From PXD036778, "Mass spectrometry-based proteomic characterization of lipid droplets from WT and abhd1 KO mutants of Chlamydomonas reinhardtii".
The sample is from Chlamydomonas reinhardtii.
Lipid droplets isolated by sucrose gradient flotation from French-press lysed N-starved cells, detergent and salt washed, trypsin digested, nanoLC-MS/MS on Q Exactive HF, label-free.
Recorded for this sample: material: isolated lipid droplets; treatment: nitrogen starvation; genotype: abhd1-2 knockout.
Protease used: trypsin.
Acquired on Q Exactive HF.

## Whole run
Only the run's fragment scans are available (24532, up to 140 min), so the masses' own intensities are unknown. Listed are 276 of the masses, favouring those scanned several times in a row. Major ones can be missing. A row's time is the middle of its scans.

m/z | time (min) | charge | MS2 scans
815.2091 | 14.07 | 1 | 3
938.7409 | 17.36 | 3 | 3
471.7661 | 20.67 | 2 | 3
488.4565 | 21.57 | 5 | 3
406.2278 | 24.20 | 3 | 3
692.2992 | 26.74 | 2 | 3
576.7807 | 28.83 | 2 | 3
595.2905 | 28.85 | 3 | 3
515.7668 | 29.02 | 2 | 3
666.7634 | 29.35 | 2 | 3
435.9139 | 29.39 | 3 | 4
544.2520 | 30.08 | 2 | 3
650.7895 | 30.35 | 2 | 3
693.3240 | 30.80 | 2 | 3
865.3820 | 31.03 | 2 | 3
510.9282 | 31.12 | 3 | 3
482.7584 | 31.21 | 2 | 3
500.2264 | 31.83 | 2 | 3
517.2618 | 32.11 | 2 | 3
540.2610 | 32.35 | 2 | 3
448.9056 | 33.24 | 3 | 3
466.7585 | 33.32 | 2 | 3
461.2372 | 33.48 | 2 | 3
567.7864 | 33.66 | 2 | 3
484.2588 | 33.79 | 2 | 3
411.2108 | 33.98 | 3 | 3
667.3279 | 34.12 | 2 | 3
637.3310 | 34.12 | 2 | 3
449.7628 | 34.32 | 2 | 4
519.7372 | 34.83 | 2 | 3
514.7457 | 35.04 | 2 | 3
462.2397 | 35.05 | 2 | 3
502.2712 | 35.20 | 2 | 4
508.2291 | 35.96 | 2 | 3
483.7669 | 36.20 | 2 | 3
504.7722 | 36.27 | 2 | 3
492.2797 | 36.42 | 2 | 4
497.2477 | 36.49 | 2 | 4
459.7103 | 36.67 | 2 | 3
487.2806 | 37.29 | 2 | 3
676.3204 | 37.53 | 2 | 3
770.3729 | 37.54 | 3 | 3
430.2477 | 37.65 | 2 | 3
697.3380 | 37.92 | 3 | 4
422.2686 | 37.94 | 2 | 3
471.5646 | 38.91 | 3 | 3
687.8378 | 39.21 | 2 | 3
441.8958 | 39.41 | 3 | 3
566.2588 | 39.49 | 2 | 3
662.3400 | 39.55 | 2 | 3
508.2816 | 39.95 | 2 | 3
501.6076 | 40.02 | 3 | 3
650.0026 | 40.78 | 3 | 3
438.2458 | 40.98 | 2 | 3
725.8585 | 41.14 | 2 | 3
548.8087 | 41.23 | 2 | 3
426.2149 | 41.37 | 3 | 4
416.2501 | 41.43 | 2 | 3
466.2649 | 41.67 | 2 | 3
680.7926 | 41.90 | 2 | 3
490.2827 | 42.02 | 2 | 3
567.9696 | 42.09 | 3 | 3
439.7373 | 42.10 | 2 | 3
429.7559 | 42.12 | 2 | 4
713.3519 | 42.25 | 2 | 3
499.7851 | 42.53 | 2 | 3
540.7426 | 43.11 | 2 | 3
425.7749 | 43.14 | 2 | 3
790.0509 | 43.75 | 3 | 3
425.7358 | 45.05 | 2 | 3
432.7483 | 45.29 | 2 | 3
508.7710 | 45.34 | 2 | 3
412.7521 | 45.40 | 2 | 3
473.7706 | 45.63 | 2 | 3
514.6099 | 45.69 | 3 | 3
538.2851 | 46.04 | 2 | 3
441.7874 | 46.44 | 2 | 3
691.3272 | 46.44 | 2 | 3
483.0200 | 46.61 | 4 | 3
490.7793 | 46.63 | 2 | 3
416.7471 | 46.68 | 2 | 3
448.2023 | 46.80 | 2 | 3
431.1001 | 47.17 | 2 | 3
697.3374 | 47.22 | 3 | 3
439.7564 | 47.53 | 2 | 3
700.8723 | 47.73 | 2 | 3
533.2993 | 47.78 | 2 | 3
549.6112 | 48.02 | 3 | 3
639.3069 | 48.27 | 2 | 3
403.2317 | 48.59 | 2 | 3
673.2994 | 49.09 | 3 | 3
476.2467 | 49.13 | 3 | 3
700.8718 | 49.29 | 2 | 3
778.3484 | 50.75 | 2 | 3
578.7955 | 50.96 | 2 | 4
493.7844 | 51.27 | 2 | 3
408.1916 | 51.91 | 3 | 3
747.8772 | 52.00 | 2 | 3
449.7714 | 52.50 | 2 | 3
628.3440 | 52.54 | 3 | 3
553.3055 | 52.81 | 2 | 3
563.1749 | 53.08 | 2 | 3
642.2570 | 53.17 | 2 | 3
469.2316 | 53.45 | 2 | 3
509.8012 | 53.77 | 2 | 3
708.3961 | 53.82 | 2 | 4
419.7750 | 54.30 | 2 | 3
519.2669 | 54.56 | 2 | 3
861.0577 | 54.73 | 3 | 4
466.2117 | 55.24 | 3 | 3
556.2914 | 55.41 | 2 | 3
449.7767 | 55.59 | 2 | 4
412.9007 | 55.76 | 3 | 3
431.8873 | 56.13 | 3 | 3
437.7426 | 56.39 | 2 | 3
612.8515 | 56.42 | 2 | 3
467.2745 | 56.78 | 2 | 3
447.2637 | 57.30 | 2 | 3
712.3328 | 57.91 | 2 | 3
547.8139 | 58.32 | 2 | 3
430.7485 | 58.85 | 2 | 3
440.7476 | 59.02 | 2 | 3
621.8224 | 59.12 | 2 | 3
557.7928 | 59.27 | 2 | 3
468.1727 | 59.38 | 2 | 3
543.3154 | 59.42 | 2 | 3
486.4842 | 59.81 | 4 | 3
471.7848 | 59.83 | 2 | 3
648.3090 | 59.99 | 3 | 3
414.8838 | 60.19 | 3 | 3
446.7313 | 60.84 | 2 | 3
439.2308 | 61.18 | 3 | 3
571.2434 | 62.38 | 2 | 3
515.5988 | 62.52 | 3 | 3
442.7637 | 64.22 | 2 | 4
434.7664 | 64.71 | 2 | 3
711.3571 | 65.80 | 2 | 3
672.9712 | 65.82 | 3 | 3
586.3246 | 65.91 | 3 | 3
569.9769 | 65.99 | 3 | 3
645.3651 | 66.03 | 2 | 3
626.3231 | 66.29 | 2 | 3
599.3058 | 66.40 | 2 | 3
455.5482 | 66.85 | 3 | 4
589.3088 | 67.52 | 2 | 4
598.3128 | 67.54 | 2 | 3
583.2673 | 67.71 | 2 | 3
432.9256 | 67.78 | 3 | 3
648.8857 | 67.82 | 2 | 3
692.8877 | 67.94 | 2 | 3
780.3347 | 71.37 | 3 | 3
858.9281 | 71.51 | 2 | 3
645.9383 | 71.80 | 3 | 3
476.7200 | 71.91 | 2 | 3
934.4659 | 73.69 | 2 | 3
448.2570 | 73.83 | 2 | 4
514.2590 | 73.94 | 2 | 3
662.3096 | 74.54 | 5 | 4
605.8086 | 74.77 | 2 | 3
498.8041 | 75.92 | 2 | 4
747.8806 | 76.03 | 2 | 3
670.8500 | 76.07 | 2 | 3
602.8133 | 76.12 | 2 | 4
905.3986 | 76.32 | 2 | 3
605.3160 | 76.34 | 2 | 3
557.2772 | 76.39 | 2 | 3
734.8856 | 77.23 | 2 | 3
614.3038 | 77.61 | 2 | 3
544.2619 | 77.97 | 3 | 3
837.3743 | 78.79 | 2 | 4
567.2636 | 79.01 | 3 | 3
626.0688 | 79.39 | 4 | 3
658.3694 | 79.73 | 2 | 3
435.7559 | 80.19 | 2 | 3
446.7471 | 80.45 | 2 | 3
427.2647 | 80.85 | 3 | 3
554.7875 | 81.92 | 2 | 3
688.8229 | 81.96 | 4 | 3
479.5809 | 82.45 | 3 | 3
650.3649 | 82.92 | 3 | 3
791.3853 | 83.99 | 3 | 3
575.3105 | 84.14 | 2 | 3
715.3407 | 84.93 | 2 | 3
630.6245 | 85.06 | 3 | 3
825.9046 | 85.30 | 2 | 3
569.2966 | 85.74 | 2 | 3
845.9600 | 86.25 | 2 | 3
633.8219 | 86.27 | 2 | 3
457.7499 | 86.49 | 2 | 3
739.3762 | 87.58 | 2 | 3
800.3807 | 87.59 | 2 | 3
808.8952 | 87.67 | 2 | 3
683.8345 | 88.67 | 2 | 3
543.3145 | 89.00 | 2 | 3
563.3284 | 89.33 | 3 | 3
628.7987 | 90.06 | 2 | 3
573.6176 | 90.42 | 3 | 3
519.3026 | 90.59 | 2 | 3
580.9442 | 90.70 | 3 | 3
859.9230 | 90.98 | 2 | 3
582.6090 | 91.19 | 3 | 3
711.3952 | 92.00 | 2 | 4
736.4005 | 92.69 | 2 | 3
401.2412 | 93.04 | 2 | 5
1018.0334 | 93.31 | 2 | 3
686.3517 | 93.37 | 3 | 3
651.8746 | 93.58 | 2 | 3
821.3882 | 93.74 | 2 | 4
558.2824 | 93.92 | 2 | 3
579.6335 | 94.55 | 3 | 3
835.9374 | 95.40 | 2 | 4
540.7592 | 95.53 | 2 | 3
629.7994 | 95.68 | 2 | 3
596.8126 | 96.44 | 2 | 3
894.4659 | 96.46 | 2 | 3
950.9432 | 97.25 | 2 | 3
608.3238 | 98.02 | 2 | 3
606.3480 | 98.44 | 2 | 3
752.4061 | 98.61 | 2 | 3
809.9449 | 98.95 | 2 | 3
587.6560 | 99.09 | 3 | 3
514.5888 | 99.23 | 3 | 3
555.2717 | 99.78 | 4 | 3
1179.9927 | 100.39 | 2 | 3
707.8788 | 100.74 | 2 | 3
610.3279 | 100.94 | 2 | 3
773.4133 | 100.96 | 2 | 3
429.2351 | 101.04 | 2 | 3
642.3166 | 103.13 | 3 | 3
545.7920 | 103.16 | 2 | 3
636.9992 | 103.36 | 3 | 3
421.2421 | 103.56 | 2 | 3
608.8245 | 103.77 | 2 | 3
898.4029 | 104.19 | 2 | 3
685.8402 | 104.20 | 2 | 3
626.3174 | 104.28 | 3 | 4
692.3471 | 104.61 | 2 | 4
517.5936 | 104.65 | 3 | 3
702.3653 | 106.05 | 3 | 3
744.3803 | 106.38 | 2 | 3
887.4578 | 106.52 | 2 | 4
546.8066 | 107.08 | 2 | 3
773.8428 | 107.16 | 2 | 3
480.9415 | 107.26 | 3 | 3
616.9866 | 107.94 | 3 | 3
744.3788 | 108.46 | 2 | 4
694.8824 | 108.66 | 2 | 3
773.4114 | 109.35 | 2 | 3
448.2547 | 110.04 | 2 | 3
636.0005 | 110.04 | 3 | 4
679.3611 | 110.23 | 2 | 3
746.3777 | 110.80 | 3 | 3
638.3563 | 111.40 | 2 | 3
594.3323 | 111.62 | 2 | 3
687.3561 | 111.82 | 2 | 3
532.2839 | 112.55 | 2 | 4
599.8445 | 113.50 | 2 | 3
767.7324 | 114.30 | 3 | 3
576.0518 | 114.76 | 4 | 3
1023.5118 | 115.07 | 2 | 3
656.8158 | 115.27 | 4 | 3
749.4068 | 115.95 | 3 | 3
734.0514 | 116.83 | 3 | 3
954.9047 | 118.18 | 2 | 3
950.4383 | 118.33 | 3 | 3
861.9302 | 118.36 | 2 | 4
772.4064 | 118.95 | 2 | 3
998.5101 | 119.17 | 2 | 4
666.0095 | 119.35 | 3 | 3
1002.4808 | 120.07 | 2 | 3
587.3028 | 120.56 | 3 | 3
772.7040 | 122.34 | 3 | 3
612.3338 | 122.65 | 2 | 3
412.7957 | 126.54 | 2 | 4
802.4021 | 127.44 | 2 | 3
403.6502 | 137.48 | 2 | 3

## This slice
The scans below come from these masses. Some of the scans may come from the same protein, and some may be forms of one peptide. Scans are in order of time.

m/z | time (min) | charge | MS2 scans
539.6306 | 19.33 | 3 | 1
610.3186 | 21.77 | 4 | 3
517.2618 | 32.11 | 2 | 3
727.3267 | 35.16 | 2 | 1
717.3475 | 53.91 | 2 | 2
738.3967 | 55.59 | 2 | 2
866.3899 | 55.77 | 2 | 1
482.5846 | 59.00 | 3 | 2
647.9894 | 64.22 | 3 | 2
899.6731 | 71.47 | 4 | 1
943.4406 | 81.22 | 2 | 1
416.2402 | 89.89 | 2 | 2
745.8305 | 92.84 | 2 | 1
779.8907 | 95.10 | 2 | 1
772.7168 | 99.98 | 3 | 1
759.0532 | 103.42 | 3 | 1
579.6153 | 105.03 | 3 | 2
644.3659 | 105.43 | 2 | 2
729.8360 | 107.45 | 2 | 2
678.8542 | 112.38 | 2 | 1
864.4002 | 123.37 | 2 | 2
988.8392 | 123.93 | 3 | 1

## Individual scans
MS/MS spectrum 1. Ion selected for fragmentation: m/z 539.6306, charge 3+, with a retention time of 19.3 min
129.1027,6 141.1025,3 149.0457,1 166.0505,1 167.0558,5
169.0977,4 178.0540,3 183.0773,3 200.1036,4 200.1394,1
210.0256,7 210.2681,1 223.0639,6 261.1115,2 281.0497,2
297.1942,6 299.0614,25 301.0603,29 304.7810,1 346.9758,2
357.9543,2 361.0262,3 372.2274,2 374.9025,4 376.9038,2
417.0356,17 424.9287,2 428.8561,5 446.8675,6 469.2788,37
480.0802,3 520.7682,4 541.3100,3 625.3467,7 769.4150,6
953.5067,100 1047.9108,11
Labelled peaks:
mz,ion
953.5067,y10
469.2788,y4
625.3467,y13^2
129.1027,y1-H2O
769.4150,y8
297.1942,int(PAK)
200.1036,b2
169.0977,int(PA)
183.0773,b2-NH3
541.3100,y11^2
141.1025,int(PA-CO)
372.2274,y3
200.1394,int(AK)
Peptide: AQPAPAKPSAGATPPQK [very likely]
Protein: Uncharacterized protein (CHLRE_06g260400v5, A8HXJ7)

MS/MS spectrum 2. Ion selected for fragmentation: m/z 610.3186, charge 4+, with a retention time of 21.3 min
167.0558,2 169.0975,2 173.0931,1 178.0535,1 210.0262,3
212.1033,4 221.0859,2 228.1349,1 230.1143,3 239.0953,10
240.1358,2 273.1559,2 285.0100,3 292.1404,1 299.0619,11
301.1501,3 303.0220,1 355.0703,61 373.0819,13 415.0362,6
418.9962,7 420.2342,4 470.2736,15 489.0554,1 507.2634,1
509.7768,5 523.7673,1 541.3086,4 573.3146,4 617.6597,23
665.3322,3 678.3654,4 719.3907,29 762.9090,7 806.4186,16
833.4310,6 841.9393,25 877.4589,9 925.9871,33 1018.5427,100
Labelled peaks:
mz,ion
1018.5427,y10
925.9871,y19^2
719.3907,y14^2
841.9393,y17^2
617.6597,y19^3
806.4186,y16^2
470.2736,y4
877.4589,y18^2
762.9090,y15^2
833.4310,y8-NH3
509.7768,y10^2
678.3654,y6
541.3086,y5
212.1033,b3-H2O
420.2342,int(PGHK)
301.1501,b4
230.1143,b3
273.1559,a4
240.1358,int(PAA)
169.0975,int(PA)
173.0931,b2
292.1404,int(PGH)
228.1349,int(GAV)
Peptide: ATGAVSTPAASSPGHKPAATHAPPTR [near certain]
Protein: Ubiquinol oxidase (AOX1, O65000)

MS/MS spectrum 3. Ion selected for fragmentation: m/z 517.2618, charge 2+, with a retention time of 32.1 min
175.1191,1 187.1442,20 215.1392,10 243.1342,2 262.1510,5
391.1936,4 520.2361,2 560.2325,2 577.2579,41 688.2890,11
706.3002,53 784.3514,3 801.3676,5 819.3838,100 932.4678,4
Labelled peaks:
mz,ion
819.3838,y7
706.3002,y6
577.2579,y5
187.1442,a2
688.2890,y6-H2O
215.1392,b2
262.1510,y2
801.3676,y7-H2O
932.4678,y8
391.1936,y3
560.2325,y5-NH3
520.2361,y4
243.1342,int(LE)
175.1191,y1
Peptide: TLLEGEESR [near certain]
Protein: Keratin, type II cytoskeletal 1 (KRT1, P04264, Homo sapiens) (or a close relative), a common contaminant

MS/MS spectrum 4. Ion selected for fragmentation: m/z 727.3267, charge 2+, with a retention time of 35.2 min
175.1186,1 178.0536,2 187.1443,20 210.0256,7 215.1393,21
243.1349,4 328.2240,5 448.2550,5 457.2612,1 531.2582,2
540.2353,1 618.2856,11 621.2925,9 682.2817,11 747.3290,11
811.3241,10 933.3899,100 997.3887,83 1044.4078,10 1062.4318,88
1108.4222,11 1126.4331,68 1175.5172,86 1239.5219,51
Compared with scan 3, this peptide measures about 420.13 Da heavier. Recurring here: scan 3's b2. Moved by the same mass: that scan's y2 to 682.2817 (y6 here), y3 to 811.3241 (y7 here), y5 to 997.3887 (y9 here), y6 to 1126.4331 (y10 here), y7 to 1239.5219 (y11 here).
Labelled peaks:
mz,ion
933.3899,y9-CH4SO
1062.4318,y10-CH4SO
1175.5172,y11-CH4SO
997.3887,y9
1126.4331,y10
1239.5219,y11
215.1393,b2
187.1443,a2
618.2856,y6-CH4SO
1108.4222,y10-H2O
682.2817,y6
747.3290,y7-CH4SO
811.3241,y7
328.2240,b3
243.1349,int(LE)
457.2612,b4
Peptide: TLLEGEESRM[Oxidation]SGE [very likely]
Protein: Keratin, type II cytoskeletal 1 (KRT1, P04264, Homo sapiens) (or a close relative), a common contaminant

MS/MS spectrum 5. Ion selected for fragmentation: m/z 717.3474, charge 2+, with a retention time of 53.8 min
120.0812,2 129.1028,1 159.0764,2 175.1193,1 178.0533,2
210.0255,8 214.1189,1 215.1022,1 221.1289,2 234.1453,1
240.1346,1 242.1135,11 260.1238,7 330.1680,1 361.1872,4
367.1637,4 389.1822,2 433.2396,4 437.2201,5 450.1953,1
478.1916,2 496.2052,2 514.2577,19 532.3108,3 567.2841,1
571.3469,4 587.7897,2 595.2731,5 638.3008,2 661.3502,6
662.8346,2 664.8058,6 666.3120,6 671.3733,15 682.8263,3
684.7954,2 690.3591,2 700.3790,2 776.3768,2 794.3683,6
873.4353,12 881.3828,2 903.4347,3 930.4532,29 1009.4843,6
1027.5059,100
Labelled peaks:
mz,ion
1027.5059,y10
930.4532,y9
514.2577,y10^2
873.4353,y8
242.1135,b3-H2O
260.1238,b3
1009.4843,y10-H2O
661.3502,y6
437.2201,y8^2
595.2731,int(PGPDEV)
433.2396,y4
367.1637,int(PGPD)
532.3108,y5
389.1822,b4-H2O
776.3768,y7
587.7897,y11^2
496.2052,int(PGPDE)
159.0764,b2
120.0812,imm(F)
234.1453,y2
129.1028,y1-H2O
Peptide: SATFPGPDEVAQSK [near certain]
Protein: Uncharacterized protein (CHLRE_17g708350v5, A8IR86)

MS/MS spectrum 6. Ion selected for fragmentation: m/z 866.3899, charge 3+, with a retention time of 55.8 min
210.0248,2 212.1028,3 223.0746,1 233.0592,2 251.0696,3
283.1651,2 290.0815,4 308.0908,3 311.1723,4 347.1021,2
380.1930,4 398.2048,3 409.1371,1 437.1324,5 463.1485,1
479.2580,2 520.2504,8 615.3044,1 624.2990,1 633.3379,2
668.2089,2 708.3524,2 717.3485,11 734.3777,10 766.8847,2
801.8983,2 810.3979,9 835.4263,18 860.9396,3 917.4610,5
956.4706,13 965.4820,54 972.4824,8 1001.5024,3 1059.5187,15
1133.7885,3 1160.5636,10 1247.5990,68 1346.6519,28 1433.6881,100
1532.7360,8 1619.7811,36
Labelled peaks:
mz,ion
1433.6881,y15
1247.5990,y13
965.4820,y20^2
1619.7811,y17
1346.6519,y14
835.4263,y9
1059.5187,y11
956.4706,y20-H2O^2
717.3485,y15^2
1160.5636,y12
734.3777,y8
810.3979,y17^2
1532.7360,y16
520.2504,y6
972.4824,y10
437.1324,b4
311.1723,int(PNV)
290.0815,b3-H2O
212.1028,int(PN)
398.2048,int(PNVS)
251.0696,b2
308.0908,b3
766.8847,y16^2
347.1021,int(GEC[Carbamidomethyl])
233.0592,b2-H2O
801.8983,y17-NH3^2
708.3524,y15-H2O^2
668.2089,b6
633.3379,y7
624.2990,y13^2
223.0746,a2
409.1371,a4
615.3044,y13-H2O^2
Peptide: M[Dioxidation]SGEC[Carbamidomethyl]APNVSVSVSTSHTTISGGGSR [likely]
Protein: Keratin, type II cytoskeletal 1 (KRT1, P04264, Homo sapiens) (or a close relative), a common contaminant, if the peptide is right

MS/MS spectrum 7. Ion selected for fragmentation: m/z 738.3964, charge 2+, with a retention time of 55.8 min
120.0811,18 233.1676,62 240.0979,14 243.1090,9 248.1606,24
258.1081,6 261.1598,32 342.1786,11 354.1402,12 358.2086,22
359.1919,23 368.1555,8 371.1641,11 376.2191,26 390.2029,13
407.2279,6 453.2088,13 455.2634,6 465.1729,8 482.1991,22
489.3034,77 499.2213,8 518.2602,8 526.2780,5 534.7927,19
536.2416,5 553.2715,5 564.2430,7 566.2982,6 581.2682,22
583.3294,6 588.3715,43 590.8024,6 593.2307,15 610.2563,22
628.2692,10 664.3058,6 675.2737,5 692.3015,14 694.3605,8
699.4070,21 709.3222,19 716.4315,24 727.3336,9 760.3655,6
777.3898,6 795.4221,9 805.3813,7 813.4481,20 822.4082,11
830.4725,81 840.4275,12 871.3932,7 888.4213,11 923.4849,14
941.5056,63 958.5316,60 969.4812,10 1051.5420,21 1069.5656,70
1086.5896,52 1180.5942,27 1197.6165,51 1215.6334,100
Labelled peaks:
mz,ion
1215.6334,y10
830.4725,y7
489.3034,y4
1069.5656,y9-NH3
941.5056,y8-NH3
233.1676,a2
958.5316,y8
1086.5896,y9
1197.6165,y10-H2O
588.3715,y5
261.1598,b2
376.2191,y3
248.1606,y2
716.4315,y6
359.1919,y3-NH3
358.2086,y3-H2O
699.4070,y6-NH3
813.4481,y7-NH3
534.7927,y9-H2O^2
120.0811,imm(F)
240.0979,int(EQ-H2O)
390.2029,b3
888.4213,b7
342.1786,int(NQV)
969.4812,b8-H2O
243.1090,int(QN)
518.2602,b4
871.3932,b7-NH3
760.3655,b6
258.1081,int(EQ)
455.2634,int(NQVL)
407.2279,y7-NH3^2
Peptide: FLEQQNQVLQTK [near certain]
Protein: Keratin, type II cytoskeletal 1 (KRT1, P04264, Homo sapiens) (or a close relative), a common contaminant

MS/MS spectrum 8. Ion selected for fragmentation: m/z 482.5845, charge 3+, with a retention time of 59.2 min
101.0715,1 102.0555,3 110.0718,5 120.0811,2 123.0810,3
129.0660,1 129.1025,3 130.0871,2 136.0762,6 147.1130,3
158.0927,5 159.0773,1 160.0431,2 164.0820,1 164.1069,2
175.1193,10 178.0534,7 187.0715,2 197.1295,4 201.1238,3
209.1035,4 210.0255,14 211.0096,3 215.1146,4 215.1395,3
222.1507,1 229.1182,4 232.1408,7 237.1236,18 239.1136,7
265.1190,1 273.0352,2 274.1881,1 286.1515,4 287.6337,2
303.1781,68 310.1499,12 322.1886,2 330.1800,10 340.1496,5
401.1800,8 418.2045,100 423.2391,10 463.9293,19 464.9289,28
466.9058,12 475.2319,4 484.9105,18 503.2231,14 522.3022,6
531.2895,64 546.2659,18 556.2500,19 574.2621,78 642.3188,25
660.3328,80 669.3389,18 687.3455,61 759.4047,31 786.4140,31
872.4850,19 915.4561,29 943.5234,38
Labelled peaks:
mz,ion
418.2045,y4
660.3328,y6
574.2621,b5
303.1781,y3
531.2895,y5
687.3455,b6
943.5234,y9
759.4047,y7
786.4140,b7
915.4561,b8
642.3188,y6-H2O
556.2500,b5-H2O
872.4850,y8
669.3389,b6-H2O
546.2659,a5
237.1236,a2
503.2231,b4
310.1499,int(THA)
423.2391,int(THAL)
175.1193,y1
401.1800,y4-NH3
239.1136,int(TH)
232.1408,y2
136.0762,imm(Y)
110.0718,imm(H)
158.0927,y1-NH3
286.1515,y3-NH3
209.1035,int(HA)
475.2319,a4
229.1182,int(VE)
215.1146,y2-NH3
102.0555,imm(E)
201.1238,int(VE-CO)
322.1886,int(HAL)
287.6337,b5^2
187.0715,int(DA)
265.1190,b2
129.0660,int(AG)
101.0715,int(AG-CO)
159.0773,int(DA-CO)
Peptide: TYTHALVEIDAGR [near certain]
Protein: Ubiquinol oxidase (AOX1, O65000)

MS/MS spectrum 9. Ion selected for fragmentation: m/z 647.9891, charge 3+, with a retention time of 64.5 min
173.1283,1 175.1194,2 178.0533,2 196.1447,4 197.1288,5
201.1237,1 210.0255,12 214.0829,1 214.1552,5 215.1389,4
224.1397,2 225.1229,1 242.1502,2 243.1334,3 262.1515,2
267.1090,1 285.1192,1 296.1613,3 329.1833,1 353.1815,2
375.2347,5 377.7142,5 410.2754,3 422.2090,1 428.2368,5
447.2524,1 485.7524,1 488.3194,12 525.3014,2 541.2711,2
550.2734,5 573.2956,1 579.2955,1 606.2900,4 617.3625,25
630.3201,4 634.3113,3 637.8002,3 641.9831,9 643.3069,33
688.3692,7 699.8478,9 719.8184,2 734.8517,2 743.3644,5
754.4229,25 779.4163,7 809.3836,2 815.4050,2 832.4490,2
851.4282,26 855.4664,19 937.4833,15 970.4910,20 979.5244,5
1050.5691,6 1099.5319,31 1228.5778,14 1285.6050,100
Labelled peaks:
mz,ion
1285.6050,y11
643.3069,y11^2
1099.5319,y9
754.4229,y6
617.3625,y5
970.4910,y8
855.4664,y7
1228.5778,y10
488.3194,y4
699.8478,y12^2
641.9831,p-H2O^3
214.1552,a2
743.3644,y13^2
375.2347,y3
550.2734,y9^2
428.2368,y7^2
377.7142,y6^2
215.1389,int(EI-CO)
296.1613,b3-NH3
243.1334,int(EI)
262.1515,y2
224.1397,b2-H2O
353.1815,b4-NH3
242.1502,b2
175.1194,y1
541.2711,y9-H2O^2
734.8517,y13-NH3^2
173.1283,int(SL-CO)
225.1229,b2-NH3
485.7524,y8^2
329.1833,int(LAGS)
201.1237,int(SL)
267.1090,int(HE)
Peptide: QLAGSSLGEEDTHEIISR [near certain]
Protein: EF-hand domain-containing protein (CHLRE_15g641250v5, A8JHJ4)

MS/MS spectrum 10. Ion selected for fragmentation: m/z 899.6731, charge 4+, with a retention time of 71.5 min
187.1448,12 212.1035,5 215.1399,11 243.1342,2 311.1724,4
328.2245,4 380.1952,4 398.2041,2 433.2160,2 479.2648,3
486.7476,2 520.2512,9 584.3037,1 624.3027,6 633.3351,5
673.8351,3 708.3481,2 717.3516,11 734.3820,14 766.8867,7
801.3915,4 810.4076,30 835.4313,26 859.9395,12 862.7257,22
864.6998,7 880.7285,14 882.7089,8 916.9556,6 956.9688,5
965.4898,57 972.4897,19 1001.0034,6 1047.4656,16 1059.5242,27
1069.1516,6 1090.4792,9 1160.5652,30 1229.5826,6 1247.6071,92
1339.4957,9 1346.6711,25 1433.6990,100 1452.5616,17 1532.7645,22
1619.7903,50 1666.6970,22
Labelled peaks:
mz,ion
1433.6990,y15
1247.6071,y13
965.4898,y20^2
1619.7903,y17
810.4076,y17^2
1160.5652,y12
1059.5242,y11
835.4313,y9
1346.6711,y14
1666.6970,b15
1532.7645,y16
972.4897,y10
734.3820,y8
859.9395,y18^2
187.1448,a2
717.3516,y15^2
215.1399,b2
520.2512,y6
766.8867,y16^2
624.3027,y13^2
916.9556,y19^2
1229.5826,y13-H2O
1001.0034,y21^2
956.9688,y20-NH3^2
633.3351,y7
212.1035,int(PN)
311.1724,int(PNV)
328.2245,b3
801.3915,y17-H2O^2
673.8351,y14^2
398.2041,int(PNVS)
486.7476,y10^2
433.2160,y5
243.1342,int(LE)
708.3481,y15-H2O^2
584.3037,int(PNVSVS)
Peptide: TLLEGEESRM[Oxidation]SGEC[Carbamidomethyl]APNVSVSVSTSHTTISGGGSR [near certain]
Protein: Keratin, type II cytoskeletal 1 (KRT1, P04264, Homo sapiens) (or a close relative), a common contaminant

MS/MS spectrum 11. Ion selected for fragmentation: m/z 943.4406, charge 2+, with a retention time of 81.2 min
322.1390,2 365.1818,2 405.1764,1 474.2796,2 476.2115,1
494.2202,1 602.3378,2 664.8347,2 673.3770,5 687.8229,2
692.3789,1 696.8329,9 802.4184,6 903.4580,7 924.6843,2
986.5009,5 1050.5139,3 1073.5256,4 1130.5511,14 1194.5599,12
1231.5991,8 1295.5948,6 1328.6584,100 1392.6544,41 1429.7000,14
Labelled peaks:
mz,ion
1328.6584,y12-CH4SO
1392.6544,y12
1130.5511,y10-CH4SO
1429.7000,y13-CH4SO
1194.5599,y10
696.8329,y12^2
1231.5991,y11-CH4SO
903.4580,y7
802.4184,y6
1295.5948,y11
986.5009,y8-CH4SO
673.3770,y5
1050.5139,y8
687.8229,y12-H2O^2
664.8347,y12-CH4SO^2
474.2796,y3
322.1390,int(TGY)
602.3378,y4
476.2115,b5-H2O
494.2202,b5
Peptide: ATGYTPTGSM[Oxidation]TEAQWLR [near certain]
Protein: Ubiquinol oxidase (AOX1, O65000)

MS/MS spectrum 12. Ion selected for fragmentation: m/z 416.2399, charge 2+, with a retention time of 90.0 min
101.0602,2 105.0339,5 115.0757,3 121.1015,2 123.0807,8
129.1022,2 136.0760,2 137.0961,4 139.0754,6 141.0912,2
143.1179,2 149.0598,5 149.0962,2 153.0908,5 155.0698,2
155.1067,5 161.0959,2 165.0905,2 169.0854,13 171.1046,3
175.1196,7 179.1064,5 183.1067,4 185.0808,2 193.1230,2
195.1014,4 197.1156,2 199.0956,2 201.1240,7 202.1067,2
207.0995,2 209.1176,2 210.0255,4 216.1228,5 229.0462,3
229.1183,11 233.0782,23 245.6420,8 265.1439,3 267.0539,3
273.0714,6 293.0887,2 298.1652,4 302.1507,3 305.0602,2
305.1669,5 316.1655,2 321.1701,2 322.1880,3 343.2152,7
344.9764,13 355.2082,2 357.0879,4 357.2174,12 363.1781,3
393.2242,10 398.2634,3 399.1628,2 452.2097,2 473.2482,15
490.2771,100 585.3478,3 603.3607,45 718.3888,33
Labelled peaks:
mz,ion
490.2771,y4
603.3607,y5
718.3888,y6
473.2482,y4-NH3
229.1183,b2
393.2242,y3
245.6420,y4^2
201.1240,a2
175.1196,y1
322.1880,y2
316.1655,int(PAF)
Peptide: LDLPAFR [near certain]
Protein: EF-hand domain-containing protein (CHLRE_15g641250v5, A8JHJ4)

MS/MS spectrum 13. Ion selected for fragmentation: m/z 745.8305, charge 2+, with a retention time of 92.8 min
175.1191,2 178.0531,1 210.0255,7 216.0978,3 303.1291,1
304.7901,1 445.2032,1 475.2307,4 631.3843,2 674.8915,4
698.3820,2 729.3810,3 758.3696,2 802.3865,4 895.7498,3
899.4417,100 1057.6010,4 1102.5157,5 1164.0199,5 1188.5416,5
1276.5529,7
Labelled peaks:
mz,ion
899.4417,y6
1188.5416,y9
802.3865,y5
475.2307,y3-NH3
216.0978,b2
175.1191,y1
303.1291,b3
Peptide: TNSSSDPFYW[Dioxidation]VR [toss-up]
Protein: Translocon Sec61/SecY plug domain-containing protein (CHLRE_03g171350v5, A8IEL6), if the peptide is right

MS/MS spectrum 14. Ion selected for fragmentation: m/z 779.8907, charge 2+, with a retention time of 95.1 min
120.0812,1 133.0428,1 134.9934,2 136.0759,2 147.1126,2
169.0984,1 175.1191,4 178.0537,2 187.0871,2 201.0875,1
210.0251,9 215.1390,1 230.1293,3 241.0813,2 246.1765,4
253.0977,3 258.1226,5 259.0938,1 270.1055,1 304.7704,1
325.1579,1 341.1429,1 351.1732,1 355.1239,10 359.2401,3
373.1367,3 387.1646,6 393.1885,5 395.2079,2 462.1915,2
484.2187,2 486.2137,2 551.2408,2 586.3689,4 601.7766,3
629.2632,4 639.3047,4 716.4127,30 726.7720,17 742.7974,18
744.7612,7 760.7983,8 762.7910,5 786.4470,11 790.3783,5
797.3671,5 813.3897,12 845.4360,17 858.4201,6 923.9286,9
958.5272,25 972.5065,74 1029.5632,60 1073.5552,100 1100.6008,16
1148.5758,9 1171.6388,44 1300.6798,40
Labelled peaks:
mz,ion
1073.5552,y10
972.5065,y9
1300.6798,y12
786.4470,y7
355.1239,b3-H2O
175.1191,y1
586.3689,y5
359.2401,y3
373.1367,b3
241.0813,b2-H2O
486.2137,b4
201.0875,int(EA)
215.1390,int(LT)
259.0938,b2
Peptide: EENLTGEAEQVLAR [near certain]
Protein: Uncharacterized protein (CHLRE_09g390282v5, A0A2K3DE33)
Another precursor seems to contribute: AWEAAALEAQSVGVR (2+, m/z 779.40): b2 258.1226, b3 387.1646, y9 958.5272, y10 1029.5632, y11 1100.6008, y12 1171.6388

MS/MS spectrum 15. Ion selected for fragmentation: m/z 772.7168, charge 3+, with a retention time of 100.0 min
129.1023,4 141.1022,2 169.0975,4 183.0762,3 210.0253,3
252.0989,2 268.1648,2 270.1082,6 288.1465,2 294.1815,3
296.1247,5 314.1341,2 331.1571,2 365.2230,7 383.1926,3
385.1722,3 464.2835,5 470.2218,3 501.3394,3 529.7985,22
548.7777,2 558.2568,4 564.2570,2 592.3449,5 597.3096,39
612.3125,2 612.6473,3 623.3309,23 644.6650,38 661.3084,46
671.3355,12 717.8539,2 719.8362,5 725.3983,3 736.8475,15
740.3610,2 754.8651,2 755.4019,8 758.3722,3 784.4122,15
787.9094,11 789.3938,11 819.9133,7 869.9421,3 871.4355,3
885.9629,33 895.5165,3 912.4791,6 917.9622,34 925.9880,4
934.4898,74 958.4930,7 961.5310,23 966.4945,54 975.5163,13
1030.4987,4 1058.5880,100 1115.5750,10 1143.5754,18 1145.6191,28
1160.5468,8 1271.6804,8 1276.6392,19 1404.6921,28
Labelled peaks:
mz,ion
934.4898,y17-CH4SO^2
966.4945,y17^2
661.3084,y6
597.3096,y6-CH4SO
917.9622,y16^2
885.9629,y16-CH4SO^2
1404.6921,y12-CH4SO
1276.6392,y11-CH4SO
787.9094,y14-CH4SO^2
789.3938,y7
1160.5468,y10-NH3
819.9133,y14^2
958.4930,b10-H2O
464.2835,int(PPVAV)
296.1247,b3-H2O
592.3449,int(PPVAVQ)
294.1815,int(PPV)
895.5165,y9-CH4SO
385.1722,b4
314.1341,b3
268.1648,int(PVA)
331.1571,y6^2
564.2570,y5
Peptide: DTPAPPVAVQYW[Dioxidation]GLKPGANM[Oxidation]R [long shot]
Protein: Ubiquinol oxidase (AOX1, O65000), if the peptide is right

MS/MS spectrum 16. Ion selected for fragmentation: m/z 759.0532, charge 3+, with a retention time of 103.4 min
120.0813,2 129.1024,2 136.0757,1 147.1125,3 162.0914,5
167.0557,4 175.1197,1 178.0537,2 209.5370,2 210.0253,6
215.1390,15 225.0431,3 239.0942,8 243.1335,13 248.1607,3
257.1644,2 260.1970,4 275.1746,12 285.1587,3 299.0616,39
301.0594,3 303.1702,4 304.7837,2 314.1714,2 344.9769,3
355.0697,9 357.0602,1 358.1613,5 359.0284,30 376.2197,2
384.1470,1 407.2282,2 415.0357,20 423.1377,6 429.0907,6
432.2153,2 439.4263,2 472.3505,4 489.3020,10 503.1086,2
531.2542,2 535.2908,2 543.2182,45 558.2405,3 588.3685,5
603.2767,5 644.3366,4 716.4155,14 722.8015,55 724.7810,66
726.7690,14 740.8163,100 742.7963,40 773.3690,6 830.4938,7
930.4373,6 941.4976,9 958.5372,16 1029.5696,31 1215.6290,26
Labelled peaks:
mz,ion
1029.5696,y9
958.5372,y8
215.1390,a2
716.4155,y6
243.1335,b2
773.3690,b7
260.1970,y2
472.3505,y4
644.3366,b6
147.1125,y1
129.1024,y1-H2O
314.1714,b3
Peptide: LEASSREPM[Oxidation]TQAEIEDLVLK [near certain]
Protein: Uridine 5'-monophosphate synthase (CHLRE_01g048950v5, A0A2K3E7W9)

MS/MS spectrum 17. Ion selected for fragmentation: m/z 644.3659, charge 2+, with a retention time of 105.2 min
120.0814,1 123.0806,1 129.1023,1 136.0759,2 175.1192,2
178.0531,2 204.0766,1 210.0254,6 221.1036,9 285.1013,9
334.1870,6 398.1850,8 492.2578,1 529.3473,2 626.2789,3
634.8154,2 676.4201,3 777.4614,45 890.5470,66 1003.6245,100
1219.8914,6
Labelled peaks:
mz,ion
1003.6245,y8
890.5470,y7
777.4614,y6
285.1013,b2
221.1036,b2-CH4SO
398.1850,b3
334.1870,b3-CH4SO
676.4201,y5
175.1192,y1
529.3473,y4
120.0814,imm(F)
492.2578,b8-NH3^2
Peptide: M[Oxidation]HLITFLQLR [near certain]
Protein: Ubiquinol oxidase (AOX1, O65000)

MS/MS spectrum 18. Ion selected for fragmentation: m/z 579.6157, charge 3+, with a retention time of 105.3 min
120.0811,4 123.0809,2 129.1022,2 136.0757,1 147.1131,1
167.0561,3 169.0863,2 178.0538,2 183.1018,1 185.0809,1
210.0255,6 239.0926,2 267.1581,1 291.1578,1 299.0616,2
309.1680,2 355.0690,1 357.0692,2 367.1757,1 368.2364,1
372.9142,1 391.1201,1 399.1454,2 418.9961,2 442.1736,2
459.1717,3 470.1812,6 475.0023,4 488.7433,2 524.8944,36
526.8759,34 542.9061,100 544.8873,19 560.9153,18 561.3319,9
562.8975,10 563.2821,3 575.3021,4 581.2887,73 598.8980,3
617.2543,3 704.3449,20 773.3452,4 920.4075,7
Labelled peaks:
mz,ion
704.3449,y6
920.4075,b8
470.1812,b4
773.3452,b7
120.0811,imm(F)
575.3021,y5
617.2543,b5
399.1454,b3
129.1022,y1-H2O
147.1131,y1
Peptide: TC[Carbamidomethyl]HAFVGFLEEEAVK [very likely]
Protein: Ubiquinol oxidase (AOX1, O65000)

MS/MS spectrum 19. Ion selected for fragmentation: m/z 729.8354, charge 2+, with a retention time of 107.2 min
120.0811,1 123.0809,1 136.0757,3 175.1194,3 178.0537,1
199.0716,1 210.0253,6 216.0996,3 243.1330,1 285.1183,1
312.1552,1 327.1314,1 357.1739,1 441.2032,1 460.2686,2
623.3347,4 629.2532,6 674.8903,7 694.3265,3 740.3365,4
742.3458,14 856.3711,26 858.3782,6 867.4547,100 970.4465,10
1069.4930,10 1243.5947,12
Labelled peaks:
mz,ion
867.4547,y6
1243.5947,y10
1069.4930,y8
623.3347,y4
216.0996,b2
175.1194,y1
136.0757,imm(Y)
460.2686,y3
199.0716,b2-NH3
120.0811,imm(F)
285.1183,b3-H2O
Peptide: TNSSSDPFYWVR [near certain]
Protein: Translocon Sec61/SecY plug domain-containing protein (CHLRE_03g171350v5, A8IEL6)

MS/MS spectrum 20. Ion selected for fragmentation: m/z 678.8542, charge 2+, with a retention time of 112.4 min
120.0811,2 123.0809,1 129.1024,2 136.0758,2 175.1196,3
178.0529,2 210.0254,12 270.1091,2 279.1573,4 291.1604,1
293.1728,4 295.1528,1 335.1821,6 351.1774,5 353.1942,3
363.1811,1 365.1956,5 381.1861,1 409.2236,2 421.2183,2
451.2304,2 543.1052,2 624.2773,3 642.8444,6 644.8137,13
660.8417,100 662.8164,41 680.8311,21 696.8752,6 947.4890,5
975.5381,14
Labelled peaks: none made
Peptide: no reliable match

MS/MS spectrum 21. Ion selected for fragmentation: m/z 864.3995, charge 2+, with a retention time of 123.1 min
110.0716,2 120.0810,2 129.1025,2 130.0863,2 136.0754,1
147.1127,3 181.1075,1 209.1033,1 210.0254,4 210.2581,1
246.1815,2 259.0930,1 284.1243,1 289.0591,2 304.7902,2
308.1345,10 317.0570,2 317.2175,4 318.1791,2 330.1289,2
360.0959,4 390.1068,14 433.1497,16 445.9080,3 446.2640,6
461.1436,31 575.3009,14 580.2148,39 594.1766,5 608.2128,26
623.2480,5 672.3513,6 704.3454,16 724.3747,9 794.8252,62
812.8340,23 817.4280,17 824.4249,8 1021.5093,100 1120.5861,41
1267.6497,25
Against scan 18, the neutral mass is about 9.04 Da lighter. Shared peaks include that scan's y1, y5 and y6. Shifted by that mass: that scan's b3 to 390.1068, b4 to 461.1436, b5 to 608.2128.
Labelled peaks:
mz,ion
1021.5093,y9
1120.5861,y10
580.2148,a5
461.1436,b4
608.2128,b5
1267.6497,y11
817.4280,y7
704.3454,y6
433.1497,a4
575.3009,y5
390.1068,b3
446.2640,y4
317.2175,y3
360.0959,int(C[Trioxidation]HA)
147.1127,y1
330.1289,int(EEA)
120.0810,imm(F)
289.0591,int(C[Trioxidation]H)
110.0716,imm(H)
246.1815,y2
129.1025,y1-H2O
318.1791,int(AFV)
130.0863,y1-NH3
209.1033,int(HA)
259.0930,int(EE)
181.1075,int(HA-CO)
Peptide: TC[Trioxidation]HAFVGFLEEEAVK [very likely]
Protein: Ubiquinol oxidase (AOX1, O65000)

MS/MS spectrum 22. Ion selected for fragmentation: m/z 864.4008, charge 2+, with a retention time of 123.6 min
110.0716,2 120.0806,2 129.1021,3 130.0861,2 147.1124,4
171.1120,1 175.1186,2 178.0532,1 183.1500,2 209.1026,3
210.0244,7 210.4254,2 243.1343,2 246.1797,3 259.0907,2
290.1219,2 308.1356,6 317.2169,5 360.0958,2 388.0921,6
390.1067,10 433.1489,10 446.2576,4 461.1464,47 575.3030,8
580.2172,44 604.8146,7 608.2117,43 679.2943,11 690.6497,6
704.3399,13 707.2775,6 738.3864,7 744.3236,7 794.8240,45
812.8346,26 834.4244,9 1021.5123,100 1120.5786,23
The same precursor as scan 21. Shared peaks include scan 21's y1, y2, y3, y4, y5, y6, y9 and y10.
Labelled peaks:
mz,ion
1021.5123,y9
461.1464,b4
580.2172,a5
608.2117,b5
1120.5786,y10
704.3399,y6
433.1489,a4
390.1067,b3
575.3030,y5
738.3864,y13^2
707.2775,b6
317.2169,y3
446.2576,y4
147.1124,y1
246.1797,y2
209.1026,int(HA)
129.1021,y1-H2O
360.0958,int(C[Trioxidation]HA)
243.1343,int(LE)
120.0806,imm(F)
259.0907,int(EE)
110.0716,imm(H)
130.0861,y1-NH3
171.1120,int(AV)
Peptide: TC[Trioxidation]HAFVGFLEEEAVK [very likely]
Protein: Ubiquinol oxidase (AOX1, O65000)

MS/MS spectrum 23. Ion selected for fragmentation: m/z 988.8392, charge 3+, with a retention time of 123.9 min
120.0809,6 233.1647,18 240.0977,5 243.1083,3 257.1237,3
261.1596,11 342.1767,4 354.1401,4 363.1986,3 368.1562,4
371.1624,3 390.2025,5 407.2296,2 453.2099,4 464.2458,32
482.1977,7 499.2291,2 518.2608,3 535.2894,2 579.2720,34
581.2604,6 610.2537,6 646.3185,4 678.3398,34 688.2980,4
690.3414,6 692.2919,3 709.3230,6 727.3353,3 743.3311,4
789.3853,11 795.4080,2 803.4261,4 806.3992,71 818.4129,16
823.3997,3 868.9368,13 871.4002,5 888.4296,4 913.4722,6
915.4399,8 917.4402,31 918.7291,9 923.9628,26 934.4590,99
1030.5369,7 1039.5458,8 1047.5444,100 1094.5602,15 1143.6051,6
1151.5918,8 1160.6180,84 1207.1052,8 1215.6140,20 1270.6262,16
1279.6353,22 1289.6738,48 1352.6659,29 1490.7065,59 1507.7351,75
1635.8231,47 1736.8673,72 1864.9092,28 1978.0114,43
Relative to scan 7, the neutral mass is about 1488.72 Da heavier. The peaks in common include scan 7's b2, b3, b4 and b7. Shifted by that mass: scan 7's y2 to 1736.8673 (y14 here), y3 to 1864.9092 (y15 here), y4 to 1978.0114 (y16 here).
Labelled peaks:
mz,ion
1047.5444,y9
934.4590,y8
1160.6180,y10
1507.7351,y12
1736.8673,y14
806.3992,y7
1490.7065,y12-NH3
1289.6738,y11
1635.8231,y13
1978.0114,y16
579.2720,y5
678.3398,y6
464.2458,y4
917.4402,y8-NH3
1352.6659,y22^2
1864.9092,y15
923.9628,y15-H2O^2
1279.6353,y21-NH3^2
1215.6140,y20-NH3^2
233.1647,a2
818.4129,y13^2
1094.5602,y18-NH3^2
868.9368,y14^2
789.3853,y7-NH3
261.1596,b2
1151.5918,y19-NH3^2
1143.6051,y10-NH3
120.0809,imm(F)
390.2025,b3
871.4002,b7-NH3
342.1767,int(NQV)
646.3185,b5
888.4296,b7
743.3311,b6-NH3
363.1986,y3
243.1083,int(QN)
257.1237,int(QQ)
518.2608,b4
Peptide: FLEQQNQVLQTKW[Dioxidation]ELLQQVDTSTR [very likely]
Protein: Keratin, type II cytoskeletal 1 (KRT1, P04264, Homo sapiens) (or a close relative), a common contaminant

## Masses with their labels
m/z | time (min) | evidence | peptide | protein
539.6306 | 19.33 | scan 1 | AQPAPAKPSAGATPPQK | Uncharacterized protein (A8HXJ7)
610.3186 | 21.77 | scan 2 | ATGAVSTPAASSPGHKPAATHAPPTR | AOX1
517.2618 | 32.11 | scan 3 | TLLEGEESR | KRT1 of Homo sapiens (or a close relative), a contaminant
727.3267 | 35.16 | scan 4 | TLLEGEESRM[Oxidation]SGE | KRT1 of Homo sapiens (or a close relative), a contaminant
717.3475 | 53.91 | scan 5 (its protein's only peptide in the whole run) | SATFPGPDEVAQSK | Uncharacterized protein (A8IR86) (rests on one peptide)
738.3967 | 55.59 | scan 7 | FLEQQNQVLQTK | KRT1 of Homo sapiens (or a close relative), a contaminant
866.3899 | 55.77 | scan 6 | M[Dioxidation]SGEC[Carbamidomethyl]APNVSVSVSTSHTTISGGGSR (uncertain) | KRT1 of Homo sapiens (or a close relative), a contaminant, if the peptide is right
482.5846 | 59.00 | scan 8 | TYTHALVEIDAGR | AOX1
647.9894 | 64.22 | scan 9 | QLAGSSLGEEDTHEIISR | EF-hand domain-containing protein (A8JHJ4)
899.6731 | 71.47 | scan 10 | TLLEGEESRM[Oxidation]SGEC[Carbamidomethyl]APNVSVSVSTSHTTISGGGSR | KRT1 of Homo sapiens (or a close relative), a contaminant
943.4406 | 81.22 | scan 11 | ATGYTPTGSM[Oxidation]TEAQWLR | AOX1
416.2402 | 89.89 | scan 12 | LDLPAFR | EF-hand domain-containing protein (A8JHJ4)
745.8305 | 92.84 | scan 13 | TNSSSDPFYW[Dioxidation]VR (only a guess) | Translocon Sec61/SecY plug domain-containing protein (A8IEL6), if the peptide is right
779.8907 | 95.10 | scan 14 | EENLTGEAEQVLAR | Uncharacterized protein (A0A2K3DE33)
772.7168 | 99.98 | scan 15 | DTPAPPVAVQYW[Dioxidation]GLKPGANM[Oxidation]R (only a guess) | AOX1, if the peptide is right
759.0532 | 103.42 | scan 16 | LEASSREPM[Oxidation]TQAEIEDLVLK | Uridine 5'-monophosphate synthase (A0A2K3E7W9)
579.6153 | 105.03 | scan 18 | TC[Carbamidomethyl]HAFVGFLEEEAVK | AOX1
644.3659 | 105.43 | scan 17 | M[Oxidation]HLITFLQLR | AOX1
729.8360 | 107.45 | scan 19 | TNSSSDPFYWVR | Translocon Sec61/SecY plug domain-containing protein (A8IEL6)
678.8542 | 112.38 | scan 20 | unlabelled | -
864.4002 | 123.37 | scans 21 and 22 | TC[Trioxidation]HAFVGFLEEEAVK | AOX1
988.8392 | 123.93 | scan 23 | FLEQQNQVLQTKW[Dioxidation]ELLQQVDTSTR | KRT1 of Homo sapiens (or a close relative), a contaminant

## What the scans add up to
- Scans 2, 8, 11, 17, 18, 21 and 22: 5 peptides of Ubiquinol oxidase (AOX1, O65000). These scans cover residues 51-76, 166-182, 229-238 and 269-296 of its 360 residues. Scan 15 may belong here too.
- Scans 3, 4, 7, 10 and 23: 5 peptides of Keratin, type II cytoskeletal 1 (KRT1, P04264, Homo sapiens), a common contaminant. These scans cover residues 200-223 and 484-518 of its 644 residues. Scan 6 may belong here too.
- Scans 9 and 12: 2 peptides of EF-hand domain-containing protein (CHLRE_15g641250v5, A8JHJ4). These scans cover residues 123-140 and 156-162 of its 181 residues.